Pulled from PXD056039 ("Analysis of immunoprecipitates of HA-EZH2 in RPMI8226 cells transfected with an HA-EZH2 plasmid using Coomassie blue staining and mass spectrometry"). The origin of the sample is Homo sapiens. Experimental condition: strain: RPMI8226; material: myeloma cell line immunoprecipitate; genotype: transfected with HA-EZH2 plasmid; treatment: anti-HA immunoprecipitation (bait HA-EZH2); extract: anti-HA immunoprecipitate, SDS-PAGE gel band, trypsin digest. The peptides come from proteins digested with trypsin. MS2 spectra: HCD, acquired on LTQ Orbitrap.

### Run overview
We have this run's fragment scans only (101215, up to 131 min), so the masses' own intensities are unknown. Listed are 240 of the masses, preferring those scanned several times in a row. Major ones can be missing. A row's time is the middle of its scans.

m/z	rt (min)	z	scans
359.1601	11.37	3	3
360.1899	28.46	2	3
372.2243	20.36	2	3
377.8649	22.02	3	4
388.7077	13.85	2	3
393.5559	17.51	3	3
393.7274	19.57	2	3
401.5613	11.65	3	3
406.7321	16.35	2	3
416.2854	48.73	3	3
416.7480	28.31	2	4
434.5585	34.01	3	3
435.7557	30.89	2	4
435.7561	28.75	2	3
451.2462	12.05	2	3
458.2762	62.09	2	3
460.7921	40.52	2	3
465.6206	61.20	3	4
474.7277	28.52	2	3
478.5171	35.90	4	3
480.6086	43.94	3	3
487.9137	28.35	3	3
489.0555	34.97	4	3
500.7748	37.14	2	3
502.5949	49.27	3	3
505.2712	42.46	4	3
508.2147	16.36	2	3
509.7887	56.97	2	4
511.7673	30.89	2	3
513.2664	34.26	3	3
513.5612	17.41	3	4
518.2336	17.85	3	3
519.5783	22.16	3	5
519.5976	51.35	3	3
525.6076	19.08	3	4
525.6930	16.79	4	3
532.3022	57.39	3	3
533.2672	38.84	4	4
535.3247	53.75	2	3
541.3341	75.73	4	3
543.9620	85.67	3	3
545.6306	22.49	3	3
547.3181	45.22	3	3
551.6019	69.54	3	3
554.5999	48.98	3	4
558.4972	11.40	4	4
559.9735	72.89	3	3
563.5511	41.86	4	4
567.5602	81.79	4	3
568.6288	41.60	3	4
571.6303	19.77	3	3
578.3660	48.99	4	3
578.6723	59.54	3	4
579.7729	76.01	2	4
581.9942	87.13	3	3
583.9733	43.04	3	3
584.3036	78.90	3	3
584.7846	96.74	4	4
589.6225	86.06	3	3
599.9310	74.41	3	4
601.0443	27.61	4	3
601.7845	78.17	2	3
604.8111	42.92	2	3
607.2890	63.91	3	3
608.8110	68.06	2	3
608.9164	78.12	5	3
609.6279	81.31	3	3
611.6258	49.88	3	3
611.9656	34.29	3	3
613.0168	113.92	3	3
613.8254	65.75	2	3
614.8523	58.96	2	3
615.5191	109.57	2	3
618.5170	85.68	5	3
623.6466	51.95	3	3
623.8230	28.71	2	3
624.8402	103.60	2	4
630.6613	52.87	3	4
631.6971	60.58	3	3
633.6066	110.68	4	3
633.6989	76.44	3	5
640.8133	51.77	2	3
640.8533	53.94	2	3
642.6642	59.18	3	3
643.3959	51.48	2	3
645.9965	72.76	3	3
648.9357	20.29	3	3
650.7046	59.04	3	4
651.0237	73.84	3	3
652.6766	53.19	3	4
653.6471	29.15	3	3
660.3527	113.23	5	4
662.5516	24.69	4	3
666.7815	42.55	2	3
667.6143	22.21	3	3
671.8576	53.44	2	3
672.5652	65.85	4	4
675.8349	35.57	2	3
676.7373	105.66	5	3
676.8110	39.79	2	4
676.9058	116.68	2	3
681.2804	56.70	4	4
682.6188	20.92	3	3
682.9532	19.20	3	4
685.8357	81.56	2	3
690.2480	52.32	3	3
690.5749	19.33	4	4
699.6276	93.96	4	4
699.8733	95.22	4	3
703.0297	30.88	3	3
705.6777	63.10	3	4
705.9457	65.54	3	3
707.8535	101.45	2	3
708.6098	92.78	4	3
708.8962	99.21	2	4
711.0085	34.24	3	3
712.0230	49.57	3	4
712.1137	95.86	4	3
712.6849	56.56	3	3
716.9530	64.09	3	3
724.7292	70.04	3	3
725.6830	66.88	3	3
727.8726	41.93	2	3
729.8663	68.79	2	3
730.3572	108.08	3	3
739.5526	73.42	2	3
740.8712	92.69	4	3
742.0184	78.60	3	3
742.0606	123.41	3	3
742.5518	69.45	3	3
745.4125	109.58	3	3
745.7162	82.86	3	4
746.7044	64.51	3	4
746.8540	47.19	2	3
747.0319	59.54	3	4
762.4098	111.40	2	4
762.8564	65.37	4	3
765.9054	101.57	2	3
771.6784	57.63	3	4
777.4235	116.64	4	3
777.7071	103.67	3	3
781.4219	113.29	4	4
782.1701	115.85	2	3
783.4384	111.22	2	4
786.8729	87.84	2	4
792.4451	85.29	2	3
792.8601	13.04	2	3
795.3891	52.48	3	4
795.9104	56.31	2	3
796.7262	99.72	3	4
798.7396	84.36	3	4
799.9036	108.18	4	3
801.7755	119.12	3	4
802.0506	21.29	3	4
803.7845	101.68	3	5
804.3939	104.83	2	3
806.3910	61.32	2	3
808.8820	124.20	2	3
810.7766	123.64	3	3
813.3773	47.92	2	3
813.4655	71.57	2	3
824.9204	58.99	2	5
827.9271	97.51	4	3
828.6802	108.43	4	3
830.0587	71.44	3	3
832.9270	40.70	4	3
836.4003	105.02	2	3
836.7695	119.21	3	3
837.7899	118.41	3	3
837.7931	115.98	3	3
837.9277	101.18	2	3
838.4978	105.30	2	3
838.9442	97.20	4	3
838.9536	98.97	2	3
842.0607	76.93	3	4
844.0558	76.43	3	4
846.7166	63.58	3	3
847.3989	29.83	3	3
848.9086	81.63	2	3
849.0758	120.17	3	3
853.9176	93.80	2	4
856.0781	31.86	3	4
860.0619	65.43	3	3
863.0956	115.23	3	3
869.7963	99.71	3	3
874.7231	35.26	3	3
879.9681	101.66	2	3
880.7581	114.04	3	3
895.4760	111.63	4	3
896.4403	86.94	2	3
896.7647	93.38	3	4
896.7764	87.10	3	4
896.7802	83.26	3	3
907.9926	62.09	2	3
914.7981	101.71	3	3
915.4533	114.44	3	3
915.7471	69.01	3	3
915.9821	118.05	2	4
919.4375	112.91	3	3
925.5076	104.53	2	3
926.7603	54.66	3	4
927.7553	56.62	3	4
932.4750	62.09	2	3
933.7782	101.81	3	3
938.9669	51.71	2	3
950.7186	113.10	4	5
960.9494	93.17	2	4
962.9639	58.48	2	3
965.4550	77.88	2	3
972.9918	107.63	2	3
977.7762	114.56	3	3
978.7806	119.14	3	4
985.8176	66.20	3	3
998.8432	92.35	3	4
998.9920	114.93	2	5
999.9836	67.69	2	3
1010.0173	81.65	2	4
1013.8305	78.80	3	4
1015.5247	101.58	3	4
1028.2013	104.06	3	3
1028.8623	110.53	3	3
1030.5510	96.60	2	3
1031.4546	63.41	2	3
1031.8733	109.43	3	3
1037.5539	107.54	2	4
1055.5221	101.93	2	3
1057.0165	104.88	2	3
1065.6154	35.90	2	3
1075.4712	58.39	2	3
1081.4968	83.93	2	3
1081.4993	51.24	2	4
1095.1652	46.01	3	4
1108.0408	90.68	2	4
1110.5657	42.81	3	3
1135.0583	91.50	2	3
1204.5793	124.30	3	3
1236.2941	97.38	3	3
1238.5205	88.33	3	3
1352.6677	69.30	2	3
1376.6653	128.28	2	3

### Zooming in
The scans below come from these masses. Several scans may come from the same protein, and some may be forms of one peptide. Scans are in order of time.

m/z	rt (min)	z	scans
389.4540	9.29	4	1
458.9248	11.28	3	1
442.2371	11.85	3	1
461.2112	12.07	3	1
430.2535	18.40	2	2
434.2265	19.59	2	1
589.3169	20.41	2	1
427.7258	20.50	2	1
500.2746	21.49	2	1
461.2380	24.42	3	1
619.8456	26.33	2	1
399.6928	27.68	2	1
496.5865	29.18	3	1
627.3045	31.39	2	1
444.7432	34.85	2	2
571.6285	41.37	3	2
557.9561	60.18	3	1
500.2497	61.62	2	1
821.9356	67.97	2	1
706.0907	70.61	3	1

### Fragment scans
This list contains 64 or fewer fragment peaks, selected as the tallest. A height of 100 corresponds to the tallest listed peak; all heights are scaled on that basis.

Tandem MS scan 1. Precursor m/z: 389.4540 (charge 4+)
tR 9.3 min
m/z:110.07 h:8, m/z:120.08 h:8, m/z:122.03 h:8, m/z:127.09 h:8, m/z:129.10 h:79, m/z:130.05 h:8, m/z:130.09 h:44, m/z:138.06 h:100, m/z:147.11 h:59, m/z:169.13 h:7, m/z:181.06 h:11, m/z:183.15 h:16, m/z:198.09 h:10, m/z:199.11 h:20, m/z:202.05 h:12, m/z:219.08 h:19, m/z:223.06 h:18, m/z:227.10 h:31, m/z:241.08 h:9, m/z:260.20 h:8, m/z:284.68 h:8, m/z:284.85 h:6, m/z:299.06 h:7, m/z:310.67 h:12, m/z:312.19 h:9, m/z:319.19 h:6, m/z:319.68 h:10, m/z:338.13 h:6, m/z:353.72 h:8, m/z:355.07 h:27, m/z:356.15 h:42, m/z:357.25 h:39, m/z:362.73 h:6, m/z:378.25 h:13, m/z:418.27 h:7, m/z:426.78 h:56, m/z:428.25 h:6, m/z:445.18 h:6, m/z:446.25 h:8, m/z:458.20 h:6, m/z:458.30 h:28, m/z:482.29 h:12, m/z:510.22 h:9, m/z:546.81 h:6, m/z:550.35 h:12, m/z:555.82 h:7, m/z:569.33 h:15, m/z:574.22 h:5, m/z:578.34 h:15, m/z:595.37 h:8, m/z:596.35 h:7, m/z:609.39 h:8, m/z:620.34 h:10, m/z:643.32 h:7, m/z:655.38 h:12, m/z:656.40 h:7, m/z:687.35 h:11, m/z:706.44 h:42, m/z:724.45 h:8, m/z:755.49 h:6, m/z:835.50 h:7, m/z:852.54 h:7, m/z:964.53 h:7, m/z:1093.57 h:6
Assigned peaks:
y1-H2O: 129.10
y1-NH3: 130.09
y1: 147.11
b2: 219.08
y8³⁺: 284.85
y11⁴⁺: 310.67
int PEE-H2O: 338.13
int PEE: 356.15
y7²⁺: 378.25
y8-NH3²⁺: 418.27
y8²⁺: 426.78
b4: 445.18
y12³⁺: 446.25
y9-H2O²⁺: 482.29
b5-CH4SO: 510.22
y10-H2O²⁺: 546.81
y10²⁺: 555.82
b5: 574.22
int PVRGPA: 578.34
y11²⁺: 620.34
y7: 755.49
y8: 852.54
Hits: {"AM[Oxidation]PEEEPVRGPAKK": "very high"}

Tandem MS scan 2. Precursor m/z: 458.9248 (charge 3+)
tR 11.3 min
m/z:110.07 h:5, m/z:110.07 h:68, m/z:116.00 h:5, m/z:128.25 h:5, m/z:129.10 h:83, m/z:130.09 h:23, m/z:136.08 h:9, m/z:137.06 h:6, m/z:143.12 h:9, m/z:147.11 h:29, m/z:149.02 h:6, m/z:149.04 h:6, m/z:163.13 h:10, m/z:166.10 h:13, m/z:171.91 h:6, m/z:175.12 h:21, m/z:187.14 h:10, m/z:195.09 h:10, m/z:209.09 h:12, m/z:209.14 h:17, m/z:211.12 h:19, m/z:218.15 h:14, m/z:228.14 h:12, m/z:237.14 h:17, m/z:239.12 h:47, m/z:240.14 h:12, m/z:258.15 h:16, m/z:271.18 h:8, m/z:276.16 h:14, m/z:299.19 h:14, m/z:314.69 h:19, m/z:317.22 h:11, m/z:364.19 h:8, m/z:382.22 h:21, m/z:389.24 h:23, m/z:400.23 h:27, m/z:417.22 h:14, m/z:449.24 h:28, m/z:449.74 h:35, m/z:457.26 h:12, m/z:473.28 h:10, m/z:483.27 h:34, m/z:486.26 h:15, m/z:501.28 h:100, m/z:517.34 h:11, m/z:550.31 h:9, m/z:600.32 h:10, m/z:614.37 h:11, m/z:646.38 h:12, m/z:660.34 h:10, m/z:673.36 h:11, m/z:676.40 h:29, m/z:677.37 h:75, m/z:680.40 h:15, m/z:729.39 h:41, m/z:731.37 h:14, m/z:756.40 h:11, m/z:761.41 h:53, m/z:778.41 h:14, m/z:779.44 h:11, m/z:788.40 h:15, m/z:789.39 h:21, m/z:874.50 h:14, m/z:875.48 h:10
Assigned peaks:
y1-H2O: 129.10
y1-NH3: 130.09
y1: 147.11
b2-NH3: 211.12
y2-H2O: 258.15
y2: 276.16
b3: 299.19
y5-H2O²⁺: 314.69
b4-H2O: 382.22
y3: 389.24
b4: 400.23
a5: 473.28
b5-H2O: 483.27
int LDEK: 486.26
b5: 501.28
y4: 517.34
b10²⁺: 550.31
b6: 614.37
y5: 646.38
b7: 729.39
y6: 761.41
y7: 874.50
Hits: {"RAATTLDEKIEK": "very high"}

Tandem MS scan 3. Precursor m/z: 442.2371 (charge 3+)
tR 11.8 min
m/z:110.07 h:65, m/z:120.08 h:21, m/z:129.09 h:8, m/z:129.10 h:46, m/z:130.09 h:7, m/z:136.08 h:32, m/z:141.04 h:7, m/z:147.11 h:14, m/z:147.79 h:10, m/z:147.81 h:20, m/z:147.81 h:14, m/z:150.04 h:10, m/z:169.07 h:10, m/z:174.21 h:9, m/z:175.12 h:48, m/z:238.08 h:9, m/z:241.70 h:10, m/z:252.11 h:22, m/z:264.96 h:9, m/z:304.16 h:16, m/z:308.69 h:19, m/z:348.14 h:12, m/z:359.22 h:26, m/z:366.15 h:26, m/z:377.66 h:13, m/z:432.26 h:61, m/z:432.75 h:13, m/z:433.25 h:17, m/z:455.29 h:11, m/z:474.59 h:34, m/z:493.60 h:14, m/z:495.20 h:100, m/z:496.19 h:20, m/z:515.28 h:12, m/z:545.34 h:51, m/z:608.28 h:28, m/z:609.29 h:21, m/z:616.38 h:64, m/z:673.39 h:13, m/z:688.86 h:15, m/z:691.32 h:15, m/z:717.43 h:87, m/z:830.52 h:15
Assigned peaks:
Imm-H: 110.07
y1: 175.12
b2: 252.11
y2: 304.16
y5²⁺: 308.69
b3-H2O: 348.14
y6²⁺: 359.22
b3: 366.15
y3: 432.26
b4: 495.20
y4: 545.34
b5: 608.28
y5: 616.38
b6-H2O: 691.32
y6: 717.43
y7: 830.52
Hits: {"HNNEITALKER": "very high"}

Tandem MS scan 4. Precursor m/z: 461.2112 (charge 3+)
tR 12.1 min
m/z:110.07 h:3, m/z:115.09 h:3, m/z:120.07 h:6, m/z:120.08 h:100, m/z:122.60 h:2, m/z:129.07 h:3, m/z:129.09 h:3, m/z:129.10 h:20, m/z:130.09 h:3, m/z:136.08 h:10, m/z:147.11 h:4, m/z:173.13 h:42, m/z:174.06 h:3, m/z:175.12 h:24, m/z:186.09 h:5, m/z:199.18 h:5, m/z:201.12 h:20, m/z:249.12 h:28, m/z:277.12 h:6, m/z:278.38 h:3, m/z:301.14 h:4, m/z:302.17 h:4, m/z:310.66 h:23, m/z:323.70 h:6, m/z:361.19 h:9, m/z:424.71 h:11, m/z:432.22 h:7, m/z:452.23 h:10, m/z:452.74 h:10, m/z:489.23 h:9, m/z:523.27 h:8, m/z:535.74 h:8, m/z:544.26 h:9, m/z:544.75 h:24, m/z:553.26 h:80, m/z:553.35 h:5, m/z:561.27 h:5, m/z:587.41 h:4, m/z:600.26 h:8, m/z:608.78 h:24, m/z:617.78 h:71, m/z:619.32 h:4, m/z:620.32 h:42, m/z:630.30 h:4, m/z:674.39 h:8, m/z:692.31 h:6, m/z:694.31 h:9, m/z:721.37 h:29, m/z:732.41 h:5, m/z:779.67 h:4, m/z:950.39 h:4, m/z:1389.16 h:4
Assigned peaks:
Imm-F: 120.08
y1: 175.12
a2: 249.12
b2: 277.12
y6²⁺: 424.71
y3: 432.22
y7²⁺: 489.23
y8-H2O²⁺: 544.26
y8-NH3²⁺: 544.75
y8²⁺: 553.26
y4: 561.27
y9-H2O²⁺: 608.78
y9²⁺: 617.78
y5: 692.31
Hits: {"FEQERMEQER": "very high"}

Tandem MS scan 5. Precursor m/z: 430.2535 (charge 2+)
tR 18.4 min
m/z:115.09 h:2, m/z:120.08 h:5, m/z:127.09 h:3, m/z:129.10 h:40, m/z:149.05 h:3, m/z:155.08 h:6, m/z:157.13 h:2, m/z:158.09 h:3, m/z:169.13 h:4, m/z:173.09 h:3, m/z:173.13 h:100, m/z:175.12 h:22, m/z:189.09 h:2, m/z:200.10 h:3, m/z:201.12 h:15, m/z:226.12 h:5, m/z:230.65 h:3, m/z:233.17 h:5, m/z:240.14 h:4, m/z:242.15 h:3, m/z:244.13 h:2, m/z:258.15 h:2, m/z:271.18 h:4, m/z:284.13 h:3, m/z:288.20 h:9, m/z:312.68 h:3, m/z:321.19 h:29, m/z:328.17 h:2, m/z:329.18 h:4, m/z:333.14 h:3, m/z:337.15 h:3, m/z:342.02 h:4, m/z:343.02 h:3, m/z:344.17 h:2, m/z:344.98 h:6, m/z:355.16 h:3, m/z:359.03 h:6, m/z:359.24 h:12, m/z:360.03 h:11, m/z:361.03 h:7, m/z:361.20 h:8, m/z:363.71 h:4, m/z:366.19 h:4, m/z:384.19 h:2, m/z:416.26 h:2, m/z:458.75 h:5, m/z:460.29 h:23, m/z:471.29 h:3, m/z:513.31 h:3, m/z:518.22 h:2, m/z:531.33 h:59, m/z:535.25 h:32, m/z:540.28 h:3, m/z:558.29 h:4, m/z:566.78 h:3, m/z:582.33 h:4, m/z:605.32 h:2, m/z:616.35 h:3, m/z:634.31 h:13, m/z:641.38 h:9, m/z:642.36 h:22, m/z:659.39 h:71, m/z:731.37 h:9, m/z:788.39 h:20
Assigned peaks:
int AT-H2O: 155.08
y1-NH3: 158.09
int AT: 173.09
a2: 173.13
y1: 175.12
int QA: 200.10
b2: 201.12
int ATA-H2O: 226.12
y4²⁺: 230.65
int LQ: 242.15
int ATA: 244.13
y2-NH3: 271.18
y2: 288.20
y6-H2O²⁺: 321.19
b3: 329.18
y3: 359.24
y4: 460.29
y5-H2O: 513.31
y5: 531.33
y6-H2O: 641.38
y6-NH3: 642.36
y6: 659.39
Hits: {"SLQATALR": "very high"}

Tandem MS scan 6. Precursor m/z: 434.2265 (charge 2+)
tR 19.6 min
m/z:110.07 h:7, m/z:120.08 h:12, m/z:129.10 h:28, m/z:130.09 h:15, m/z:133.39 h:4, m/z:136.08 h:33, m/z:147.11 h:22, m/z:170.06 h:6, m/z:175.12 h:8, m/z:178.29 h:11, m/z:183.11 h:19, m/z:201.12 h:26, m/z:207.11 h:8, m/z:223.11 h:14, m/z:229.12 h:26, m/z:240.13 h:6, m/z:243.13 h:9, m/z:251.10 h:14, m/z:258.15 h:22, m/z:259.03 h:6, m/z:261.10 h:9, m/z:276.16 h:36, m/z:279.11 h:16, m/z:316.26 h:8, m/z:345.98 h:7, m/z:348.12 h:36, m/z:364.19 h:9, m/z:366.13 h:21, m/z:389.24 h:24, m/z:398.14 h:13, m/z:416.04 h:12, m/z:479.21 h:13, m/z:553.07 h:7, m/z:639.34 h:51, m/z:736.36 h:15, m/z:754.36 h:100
Assigned peaks:
y1-H2O: 129.10
y1-NH3: 130.09
Imm-Y: 136.08
y1: 147.11
a2: 201.12
int SY-CO: 223.11
b2: 229.12
int LE: 243.13
int SY: 251.10
y2-H2O: 258.15
y2: 276.16
int DSY-H2O: 348.12
int SYL: 364.19
int DSY: 366.13
y3: 389.24
b4: 479.21
y5: 639.34
y6-H2O: 736.36
y6: 754.36
Hits: {"IDSYLEK": "very high"}

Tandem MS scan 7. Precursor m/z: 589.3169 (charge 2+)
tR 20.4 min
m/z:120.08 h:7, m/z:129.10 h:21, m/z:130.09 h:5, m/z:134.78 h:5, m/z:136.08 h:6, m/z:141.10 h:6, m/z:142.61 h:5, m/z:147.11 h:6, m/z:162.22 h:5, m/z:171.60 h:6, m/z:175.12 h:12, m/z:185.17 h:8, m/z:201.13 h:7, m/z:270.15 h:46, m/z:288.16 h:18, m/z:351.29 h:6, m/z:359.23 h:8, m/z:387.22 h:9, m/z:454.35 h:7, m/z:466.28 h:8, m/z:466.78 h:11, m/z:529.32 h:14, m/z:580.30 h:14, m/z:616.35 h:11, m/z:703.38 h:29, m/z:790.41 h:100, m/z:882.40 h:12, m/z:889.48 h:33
Assigned peaks:
y1: 175.12
int SL: 201.13
b3-H2O: 270.15
b3: 288.16
a4: 359.23
b4: 387.22
y5: 529.32
precursor-NH3²⁺: 580.30
y6: 616.35
y7: 703.38
y8: 790.41
y9: 889.48
Hits: {"SSLVSSSPASVR isolated at M+1": "very high"}

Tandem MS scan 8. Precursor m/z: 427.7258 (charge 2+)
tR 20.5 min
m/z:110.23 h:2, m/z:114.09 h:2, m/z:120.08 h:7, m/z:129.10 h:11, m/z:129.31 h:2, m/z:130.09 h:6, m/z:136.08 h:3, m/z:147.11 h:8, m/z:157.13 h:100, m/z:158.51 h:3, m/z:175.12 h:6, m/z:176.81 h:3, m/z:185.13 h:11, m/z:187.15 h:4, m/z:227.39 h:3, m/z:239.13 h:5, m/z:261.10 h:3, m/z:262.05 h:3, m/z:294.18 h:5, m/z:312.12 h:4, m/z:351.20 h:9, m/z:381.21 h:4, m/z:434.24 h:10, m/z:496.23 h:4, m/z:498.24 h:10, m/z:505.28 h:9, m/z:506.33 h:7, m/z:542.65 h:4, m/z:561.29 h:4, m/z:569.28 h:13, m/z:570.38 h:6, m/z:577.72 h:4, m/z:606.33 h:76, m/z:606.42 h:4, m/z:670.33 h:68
Assigned peaks:
Imm-F: 120.08
y1-H2O: 129.10
y1-NH3: 130.09
y1: 147.11
a2: 157.13
b2: 185.13
y2: 294.18
y3: 351.20
y4-CH4SO: 434.24
y4: 498.24
y5-CH4SO: 505.28
y5: 569.28
y6-CH4SO: 606.33
y6: 670.33
Hits: {"AITAM[Oxidation]GFK": "very high"}

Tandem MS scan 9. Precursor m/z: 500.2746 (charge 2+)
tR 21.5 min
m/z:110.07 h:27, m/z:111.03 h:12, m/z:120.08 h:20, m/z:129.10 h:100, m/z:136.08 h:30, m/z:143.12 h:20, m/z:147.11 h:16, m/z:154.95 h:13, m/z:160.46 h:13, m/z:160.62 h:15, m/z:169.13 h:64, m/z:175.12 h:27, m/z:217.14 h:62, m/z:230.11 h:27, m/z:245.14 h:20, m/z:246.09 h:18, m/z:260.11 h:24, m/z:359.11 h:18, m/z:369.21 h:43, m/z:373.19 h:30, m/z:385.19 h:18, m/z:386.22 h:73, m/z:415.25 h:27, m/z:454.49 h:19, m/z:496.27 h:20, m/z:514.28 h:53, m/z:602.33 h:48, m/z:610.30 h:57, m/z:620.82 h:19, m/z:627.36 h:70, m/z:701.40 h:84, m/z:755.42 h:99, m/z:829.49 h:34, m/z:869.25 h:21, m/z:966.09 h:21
Assigned peaks:
y1: 175.12
a2: 217.14
b2: 245.14
b3: 373.19
y3: 386.22
y4: 514.28
y5: 627.36
y6: 755.42
Hits: {"LMQIQPNR": "very high"}

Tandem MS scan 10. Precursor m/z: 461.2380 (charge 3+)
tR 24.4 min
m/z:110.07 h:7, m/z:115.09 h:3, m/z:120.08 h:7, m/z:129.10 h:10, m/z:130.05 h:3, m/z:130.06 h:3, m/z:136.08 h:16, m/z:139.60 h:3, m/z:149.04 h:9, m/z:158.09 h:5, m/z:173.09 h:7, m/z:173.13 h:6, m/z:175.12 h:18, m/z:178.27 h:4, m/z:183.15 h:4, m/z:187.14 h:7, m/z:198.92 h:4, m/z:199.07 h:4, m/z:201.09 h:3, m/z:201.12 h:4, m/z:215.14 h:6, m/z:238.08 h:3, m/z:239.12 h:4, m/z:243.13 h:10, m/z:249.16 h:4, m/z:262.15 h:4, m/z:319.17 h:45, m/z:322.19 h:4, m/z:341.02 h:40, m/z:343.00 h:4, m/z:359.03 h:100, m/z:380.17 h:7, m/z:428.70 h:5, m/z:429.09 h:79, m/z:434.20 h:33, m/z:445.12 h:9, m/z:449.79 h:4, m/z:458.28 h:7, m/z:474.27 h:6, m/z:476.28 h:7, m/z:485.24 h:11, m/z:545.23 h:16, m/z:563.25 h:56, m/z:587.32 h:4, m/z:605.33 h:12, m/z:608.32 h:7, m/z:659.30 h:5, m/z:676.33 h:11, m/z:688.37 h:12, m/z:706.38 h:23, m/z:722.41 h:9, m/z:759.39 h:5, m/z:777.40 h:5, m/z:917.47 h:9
Assigned peaks:
Imm-F: 120.08
y1-NH3: 158.09
y1: 175.12
y2: 262.15
y3: 319.17
y4: 434.20
b4-H2O: 458.28
y5-H2O: 545.23
y5: 563.25
b5-H2O: 587.32
b5: 605.33
y6-NH3: 659.30
y6: 676.33
b6-H2O: 688.37
b6: 706.38
Hits: {"KFVTETLEDGSR": "very high"}

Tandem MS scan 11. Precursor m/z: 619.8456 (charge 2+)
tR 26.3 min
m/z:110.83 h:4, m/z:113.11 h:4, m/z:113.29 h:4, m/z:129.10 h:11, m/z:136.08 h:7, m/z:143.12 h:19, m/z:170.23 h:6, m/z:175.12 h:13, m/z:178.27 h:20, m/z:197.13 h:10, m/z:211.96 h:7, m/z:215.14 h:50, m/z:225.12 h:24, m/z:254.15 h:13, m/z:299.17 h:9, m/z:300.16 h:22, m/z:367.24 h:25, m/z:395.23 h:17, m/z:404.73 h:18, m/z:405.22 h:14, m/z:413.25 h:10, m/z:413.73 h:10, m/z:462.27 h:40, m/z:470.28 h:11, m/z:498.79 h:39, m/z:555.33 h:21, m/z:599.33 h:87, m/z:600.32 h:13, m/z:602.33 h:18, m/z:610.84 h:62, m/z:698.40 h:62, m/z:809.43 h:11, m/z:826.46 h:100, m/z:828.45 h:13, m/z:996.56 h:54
Assigned peaks:
y1: 175.12
a2: 215.14
b2-H2O: 225.12
int GIQ: 299.17
b3: 300.16
b4-H2O: 395.23
y7-H2O²⁺: 404.73
y7-NH3²⁺: 405.22
b4: 413.25
y7²⁺: 413.73
y4: 462.27
y8²⁺: 470.28
y9²⁺: 498.79
y10²⁺: 555.33
y5: 599.33
precursor-H2O²⁺: 610.84
y6: 698.40
y7-NH3: 809.43
y7: 826.46
y9: 996.56
Hits: {"ELGIQVHSVTR": "very high"}

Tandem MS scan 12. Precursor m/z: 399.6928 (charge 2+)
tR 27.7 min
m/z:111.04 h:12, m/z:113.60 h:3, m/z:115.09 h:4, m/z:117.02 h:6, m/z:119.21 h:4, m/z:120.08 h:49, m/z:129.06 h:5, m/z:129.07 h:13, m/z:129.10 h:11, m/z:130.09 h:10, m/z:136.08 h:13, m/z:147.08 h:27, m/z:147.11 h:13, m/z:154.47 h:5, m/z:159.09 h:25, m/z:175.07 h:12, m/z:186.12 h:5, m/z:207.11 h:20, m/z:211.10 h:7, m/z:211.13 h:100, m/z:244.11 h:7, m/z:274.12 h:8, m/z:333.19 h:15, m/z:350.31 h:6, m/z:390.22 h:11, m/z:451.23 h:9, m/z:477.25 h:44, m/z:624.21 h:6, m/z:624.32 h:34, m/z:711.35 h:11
Assigned peaks:
Imm-F: 120.08
y1-H2O: 129.10
y1-NH3: 130.09
a2: 147.08
y1: 147.11
Imm-W: 159.09
b2: 175.07
int GW: 244.11
y2: 333.19
y3: 390.22
y4: 477.25
y5: 624.32
y6: 711.35
Hits: {"SSFSGWK": "very high"}

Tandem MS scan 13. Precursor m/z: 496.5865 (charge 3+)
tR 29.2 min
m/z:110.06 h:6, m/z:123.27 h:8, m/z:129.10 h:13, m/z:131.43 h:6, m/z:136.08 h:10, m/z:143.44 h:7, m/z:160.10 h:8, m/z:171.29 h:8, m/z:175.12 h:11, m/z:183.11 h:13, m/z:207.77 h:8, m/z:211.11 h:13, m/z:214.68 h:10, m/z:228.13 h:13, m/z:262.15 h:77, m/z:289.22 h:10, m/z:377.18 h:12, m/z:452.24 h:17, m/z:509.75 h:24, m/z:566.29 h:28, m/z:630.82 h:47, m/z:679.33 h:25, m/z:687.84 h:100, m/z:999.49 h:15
Assigned peaks:
y1: 175.12
b2-NH3: 211.11
b2: 228.13
y2: 262.15
y3: 377.18
y7²⁺: 452.24
y8²⁺: 509.75
y9²⁺: 566.29
y10²⁺: 630.82
y11-NH3²⁺: 679.33
y11²⁺: 687.84
Hits: {"LNEIDRELQDSR": "very high"}

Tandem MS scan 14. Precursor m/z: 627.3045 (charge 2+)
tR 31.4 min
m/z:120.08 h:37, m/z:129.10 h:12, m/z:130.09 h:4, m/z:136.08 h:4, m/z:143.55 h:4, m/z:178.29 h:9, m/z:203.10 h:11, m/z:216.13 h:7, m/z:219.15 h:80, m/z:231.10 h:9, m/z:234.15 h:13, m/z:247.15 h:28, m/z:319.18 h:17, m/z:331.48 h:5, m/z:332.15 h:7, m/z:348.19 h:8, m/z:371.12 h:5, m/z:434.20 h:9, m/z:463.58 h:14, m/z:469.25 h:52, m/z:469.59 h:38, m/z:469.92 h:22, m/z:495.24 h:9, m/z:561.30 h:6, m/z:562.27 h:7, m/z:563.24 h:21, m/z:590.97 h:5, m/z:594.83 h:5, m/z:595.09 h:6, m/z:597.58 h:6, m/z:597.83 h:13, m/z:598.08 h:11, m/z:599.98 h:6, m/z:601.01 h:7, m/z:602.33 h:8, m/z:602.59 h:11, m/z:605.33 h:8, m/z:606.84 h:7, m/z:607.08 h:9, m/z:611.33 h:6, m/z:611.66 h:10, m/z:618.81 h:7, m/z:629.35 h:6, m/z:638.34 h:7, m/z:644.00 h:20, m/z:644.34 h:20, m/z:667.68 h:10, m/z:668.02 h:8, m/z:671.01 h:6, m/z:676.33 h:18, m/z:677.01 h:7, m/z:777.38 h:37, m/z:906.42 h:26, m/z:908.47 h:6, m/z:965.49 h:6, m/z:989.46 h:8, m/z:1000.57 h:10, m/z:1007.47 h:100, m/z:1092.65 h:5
Against scan 10, the neutral mass is about 128.10 Da lighter. Recurring here: that scan's y3, y4, y5 and y6.
Assigned peaks:
Imm-F: 120.08
int TE-CO: 203.10
a2: 219.15
int TE: 231.10
b2: 247.15
y3: 319.18
int TET: 332.15
b3: 348.19
y4: 434.20
y5: 563.24
y6: 676.33
y7: 777.38
y8: 906.42
y9-H2O: 989.46
y9: 1007.47
Hits: {"FVTETLEDGSR": "very high"}

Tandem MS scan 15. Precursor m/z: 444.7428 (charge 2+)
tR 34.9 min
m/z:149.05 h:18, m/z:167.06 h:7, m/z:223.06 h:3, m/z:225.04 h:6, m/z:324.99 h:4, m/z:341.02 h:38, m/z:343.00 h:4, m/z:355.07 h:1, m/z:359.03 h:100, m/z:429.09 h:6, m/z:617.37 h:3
Assigned peaks:
y5: 617.37
Hits: {"DGVDLITR": "low"}

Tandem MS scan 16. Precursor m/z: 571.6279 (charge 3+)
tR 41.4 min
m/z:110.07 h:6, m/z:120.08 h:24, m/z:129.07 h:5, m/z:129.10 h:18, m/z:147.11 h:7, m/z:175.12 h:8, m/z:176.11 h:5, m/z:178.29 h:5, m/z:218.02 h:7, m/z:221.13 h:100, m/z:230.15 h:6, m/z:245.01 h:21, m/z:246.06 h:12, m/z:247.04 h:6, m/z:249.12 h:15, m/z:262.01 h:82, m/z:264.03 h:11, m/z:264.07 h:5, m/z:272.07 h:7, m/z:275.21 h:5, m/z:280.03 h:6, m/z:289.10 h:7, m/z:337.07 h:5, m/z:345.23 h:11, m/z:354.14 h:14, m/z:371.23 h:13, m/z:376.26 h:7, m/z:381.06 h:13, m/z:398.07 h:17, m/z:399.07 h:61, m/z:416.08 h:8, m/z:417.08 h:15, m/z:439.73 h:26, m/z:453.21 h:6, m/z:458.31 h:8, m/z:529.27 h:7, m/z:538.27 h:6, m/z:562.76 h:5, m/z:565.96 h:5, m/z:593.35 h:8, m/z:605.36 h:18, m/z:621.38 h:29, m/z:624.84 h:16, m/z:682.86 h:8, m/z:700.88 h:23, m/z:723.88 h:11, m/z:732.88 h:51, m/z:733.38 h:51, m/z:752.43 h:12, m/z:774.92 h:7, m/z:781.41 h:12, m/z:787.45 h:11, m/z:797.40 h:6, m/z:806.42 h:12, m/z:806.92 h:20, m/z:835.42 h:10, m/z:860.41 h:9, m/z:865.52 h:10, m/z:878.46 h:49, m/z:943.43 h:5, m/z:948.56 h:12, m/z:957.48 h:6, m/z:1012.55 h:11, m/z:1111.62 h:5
Assigned peaks:
Imm-H: 110.07
Imm-F: 120.08
y1-H2O: 129.10
y1: 147.11
a2: 221.13
b2: 249.12
y2: 275.21
int TDH: 354.14
y3: 376.26
int TDHV: 453.21
y5: 605.36
y10²⁺: 624.84
y12-CH4SO²⁺: 700.88
y12-H2O²⁺: 723.88
y12²⁺: 732.88
y12²⁺ 13C: 733.38
y6: 752.43
y13-H2O²⁺: 797.40
y13²⁺: 806.42
y13²⁺ 13C: 806.92
y7: 865.52
b8-H2O: 943.43
y8-CH4SO: 948.56
y8: 1012.55
y9: 1111.62
Hits: {"TFTDHVM[Oxidation]LFTQTKK": "very high"}

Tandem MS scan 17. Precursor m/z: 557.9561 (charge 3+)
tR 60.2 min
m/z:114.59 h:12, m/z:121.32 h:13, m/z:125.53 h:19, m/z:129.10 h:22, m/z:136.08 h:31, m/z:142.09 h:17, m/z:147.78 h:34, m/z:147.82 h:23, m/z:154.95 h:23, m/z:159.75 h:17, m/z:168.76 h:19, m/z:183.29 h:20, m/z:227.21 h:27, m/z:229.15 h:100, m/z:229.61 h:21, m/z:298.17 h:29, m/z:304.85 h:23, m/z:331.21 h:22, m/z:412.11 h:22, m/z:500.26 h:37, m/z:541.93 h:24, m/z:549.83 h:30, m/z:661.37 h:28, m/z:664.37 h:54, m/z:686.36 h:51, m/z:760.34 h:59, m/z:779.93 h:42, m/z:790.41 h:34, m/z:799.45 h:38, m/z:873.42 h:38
Assigned peaks:
y4: 500.26
y6: 686.36
b6: 760.34
y7: 799.45
b7: 873.42
Hits: {"DRSQSWILSVNPNR": "high"}

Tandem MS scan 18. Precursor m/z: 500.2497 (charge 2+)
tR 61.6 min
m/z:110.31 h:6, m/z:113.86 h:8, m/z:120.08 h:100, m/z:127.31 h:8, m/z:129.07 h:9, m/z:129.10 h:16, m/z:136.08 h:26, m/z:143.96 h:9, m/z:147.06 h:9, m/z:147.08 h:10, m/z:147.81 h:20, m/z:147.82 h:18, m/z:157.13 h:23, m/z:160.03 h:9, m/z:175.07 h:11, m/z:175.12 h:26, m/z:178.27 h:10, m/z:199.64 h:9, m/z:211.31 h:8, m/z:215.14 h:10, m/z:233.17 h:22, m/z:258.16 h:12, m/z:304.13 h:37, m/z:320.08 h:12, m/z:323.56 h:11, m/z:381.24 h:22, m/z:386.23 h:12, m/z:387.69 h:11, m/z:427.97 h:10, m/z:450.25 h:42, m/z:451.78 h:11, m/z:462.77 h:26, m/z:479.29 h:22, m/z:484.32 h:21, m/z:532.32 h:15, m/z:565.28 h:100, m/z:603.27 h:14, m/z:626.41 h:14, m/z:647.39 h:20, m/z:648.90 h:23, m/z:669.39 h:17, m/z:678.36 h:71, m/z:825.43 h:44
Assigned peaks:
Imm-F: 120.08
a2: 147.08
b2: 175.07
y1: 175.12
b3-H2O: 304.13
y3: 450.25
y4: 565.28
y5: 678.36
y6: 825.43
Hits: {"SSFLDFQR": "very high"}

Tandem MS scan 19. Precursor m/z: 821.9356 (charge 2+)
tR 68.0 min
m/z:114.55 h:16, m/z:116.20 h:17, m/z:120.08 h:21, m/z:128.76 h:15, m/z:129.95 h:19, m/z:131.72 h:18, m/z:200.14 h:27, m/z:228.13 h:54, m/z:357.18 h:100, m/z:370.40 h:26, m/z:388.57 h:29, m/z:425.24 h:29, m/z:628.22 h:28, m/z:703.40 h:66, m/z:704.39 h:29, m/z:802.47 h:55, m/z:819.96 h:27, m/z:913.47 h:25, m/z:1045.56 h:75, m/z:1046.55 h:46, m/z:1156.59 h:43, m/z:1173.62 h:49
Assigned peaks:
a2: 200.14
b2: 228.13
b3: 357.18
y6: 703.40
y7: 802.47
y9: 1045.56
y10-NH3: 1156.59
y10: 1173.62
Hits: {"INELQNEVSELQVK": "high"}

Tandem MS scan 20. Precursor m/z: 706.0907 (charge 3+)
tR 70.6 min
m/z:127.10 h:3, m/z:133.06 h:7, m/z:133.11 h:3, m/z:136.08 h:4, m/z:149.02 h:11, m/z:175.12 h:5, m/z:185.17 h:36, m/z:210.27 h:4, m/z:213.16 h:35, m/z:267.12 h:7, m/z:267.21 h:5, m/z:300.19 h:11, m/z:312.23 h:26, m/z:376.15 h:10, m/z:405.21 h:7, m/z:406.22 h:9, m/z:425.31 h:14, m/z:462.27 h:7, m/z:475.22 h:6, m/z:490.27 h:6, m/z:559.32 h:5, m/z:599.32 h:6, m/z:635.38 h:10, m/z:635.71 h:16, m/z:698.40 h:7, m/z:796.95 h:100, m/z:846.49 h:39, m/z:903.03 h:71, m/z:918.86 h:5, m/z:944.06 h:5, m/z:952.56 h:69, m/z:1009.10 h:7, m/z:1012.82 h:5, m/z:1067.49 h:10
Relative to scan 11, this peptide measures about 877.57 Da heavier. Recurring here: that scan's y1, y4, y5 and y6.
Assigned peaks:
y1: 175.12
a2: 185.17
b2: 213.16
b3: 312.23
y7-NH3²⁺: 405.21
b4: 425.31
y4: 462.27
y9-NH3²⁺: 490.27
y5: 599.32
y17³⁺: 635.38
y17³⁺ 13C: 635.71
y6: 698.40
y14²⁺: 796.95
y15²⁺: 846.49
y16²⁺: 903.03
y17²⁺: 952.56
y18²⁺: 1009.10
Hits: {"VLVLVPTRELGIQVHSVTR": "very high"}

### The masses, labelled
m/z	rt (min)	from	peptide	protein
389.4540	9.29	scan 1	AM[Oxidation]PEEEPVRGPAKK	DDX27
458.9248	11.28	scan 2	RAATTLDEKIEK	DDX27
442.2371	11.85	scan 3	HNNEITALKER	LCA5
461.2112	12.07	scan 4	FEQERMEQER	DBN1
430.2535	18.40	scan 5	SLQATALR	TEX10
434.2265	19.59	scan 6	IDSYLEK	TTC27
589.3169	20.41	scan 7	SSLVSSSPASVR isolated at M+1	LCA5
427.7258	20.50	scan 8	AITAM[Oxidation]GFK	DDX27
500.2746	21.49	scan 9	LMQIQPNR	TEX10
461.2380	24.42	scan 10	KFVTETLEDGSR	TEX10
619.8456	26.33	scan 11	ELGIQVHSVTR	DDX27
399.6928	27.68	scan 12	SSFSGWK	TEX10
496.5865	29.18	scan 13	LNEIDRELQDSR	LCA5
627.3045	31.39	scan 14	FVTETLEDGSR	TEX10
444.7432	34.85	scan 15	DGVDLITR (uncertain)	LCA5, if the peptide is right
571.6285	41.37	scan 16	TFTDHVM[Oxidation]LFTQTKK	DDX27
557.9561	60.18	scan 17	DRSQSWILSVNPNR	TEX10
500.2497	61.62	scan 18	SSFLDFQR	LCA5
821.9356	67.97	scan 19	INELQNEVSELQVK	LCA5
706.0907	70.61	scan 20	VLVLVPTRELGIQVHSVTR	DDX27

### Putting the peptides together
- Scans 1, 2, 8, 11, 16 and 20: 6 peptides of Probable ATP-dependent RNA helicase DDX27 (DDX27, Q96GQ7). These scans cover residues 81-92, 201-208, 261-279, 430-443 and 695-708 of its 765 residues.
- Scans 3, 7, 13, 18 and 19: 5 peptides of Lebercilin (LCA5, Q86VQ0). These scans cover residues 36-47, 112-125, 164-174, 471-482 and 574-581 of its 697 residues. Scan 15 may belong here too.
- Scans 5, 9, 10, 12, 14 and 17: 6 peptides of Testis-expressed protein 10 (TEX10, Q9NXF1). These scans cover residues 203-216, 462-473, 489-496, 591-598 and 661-667 of its 929 residues.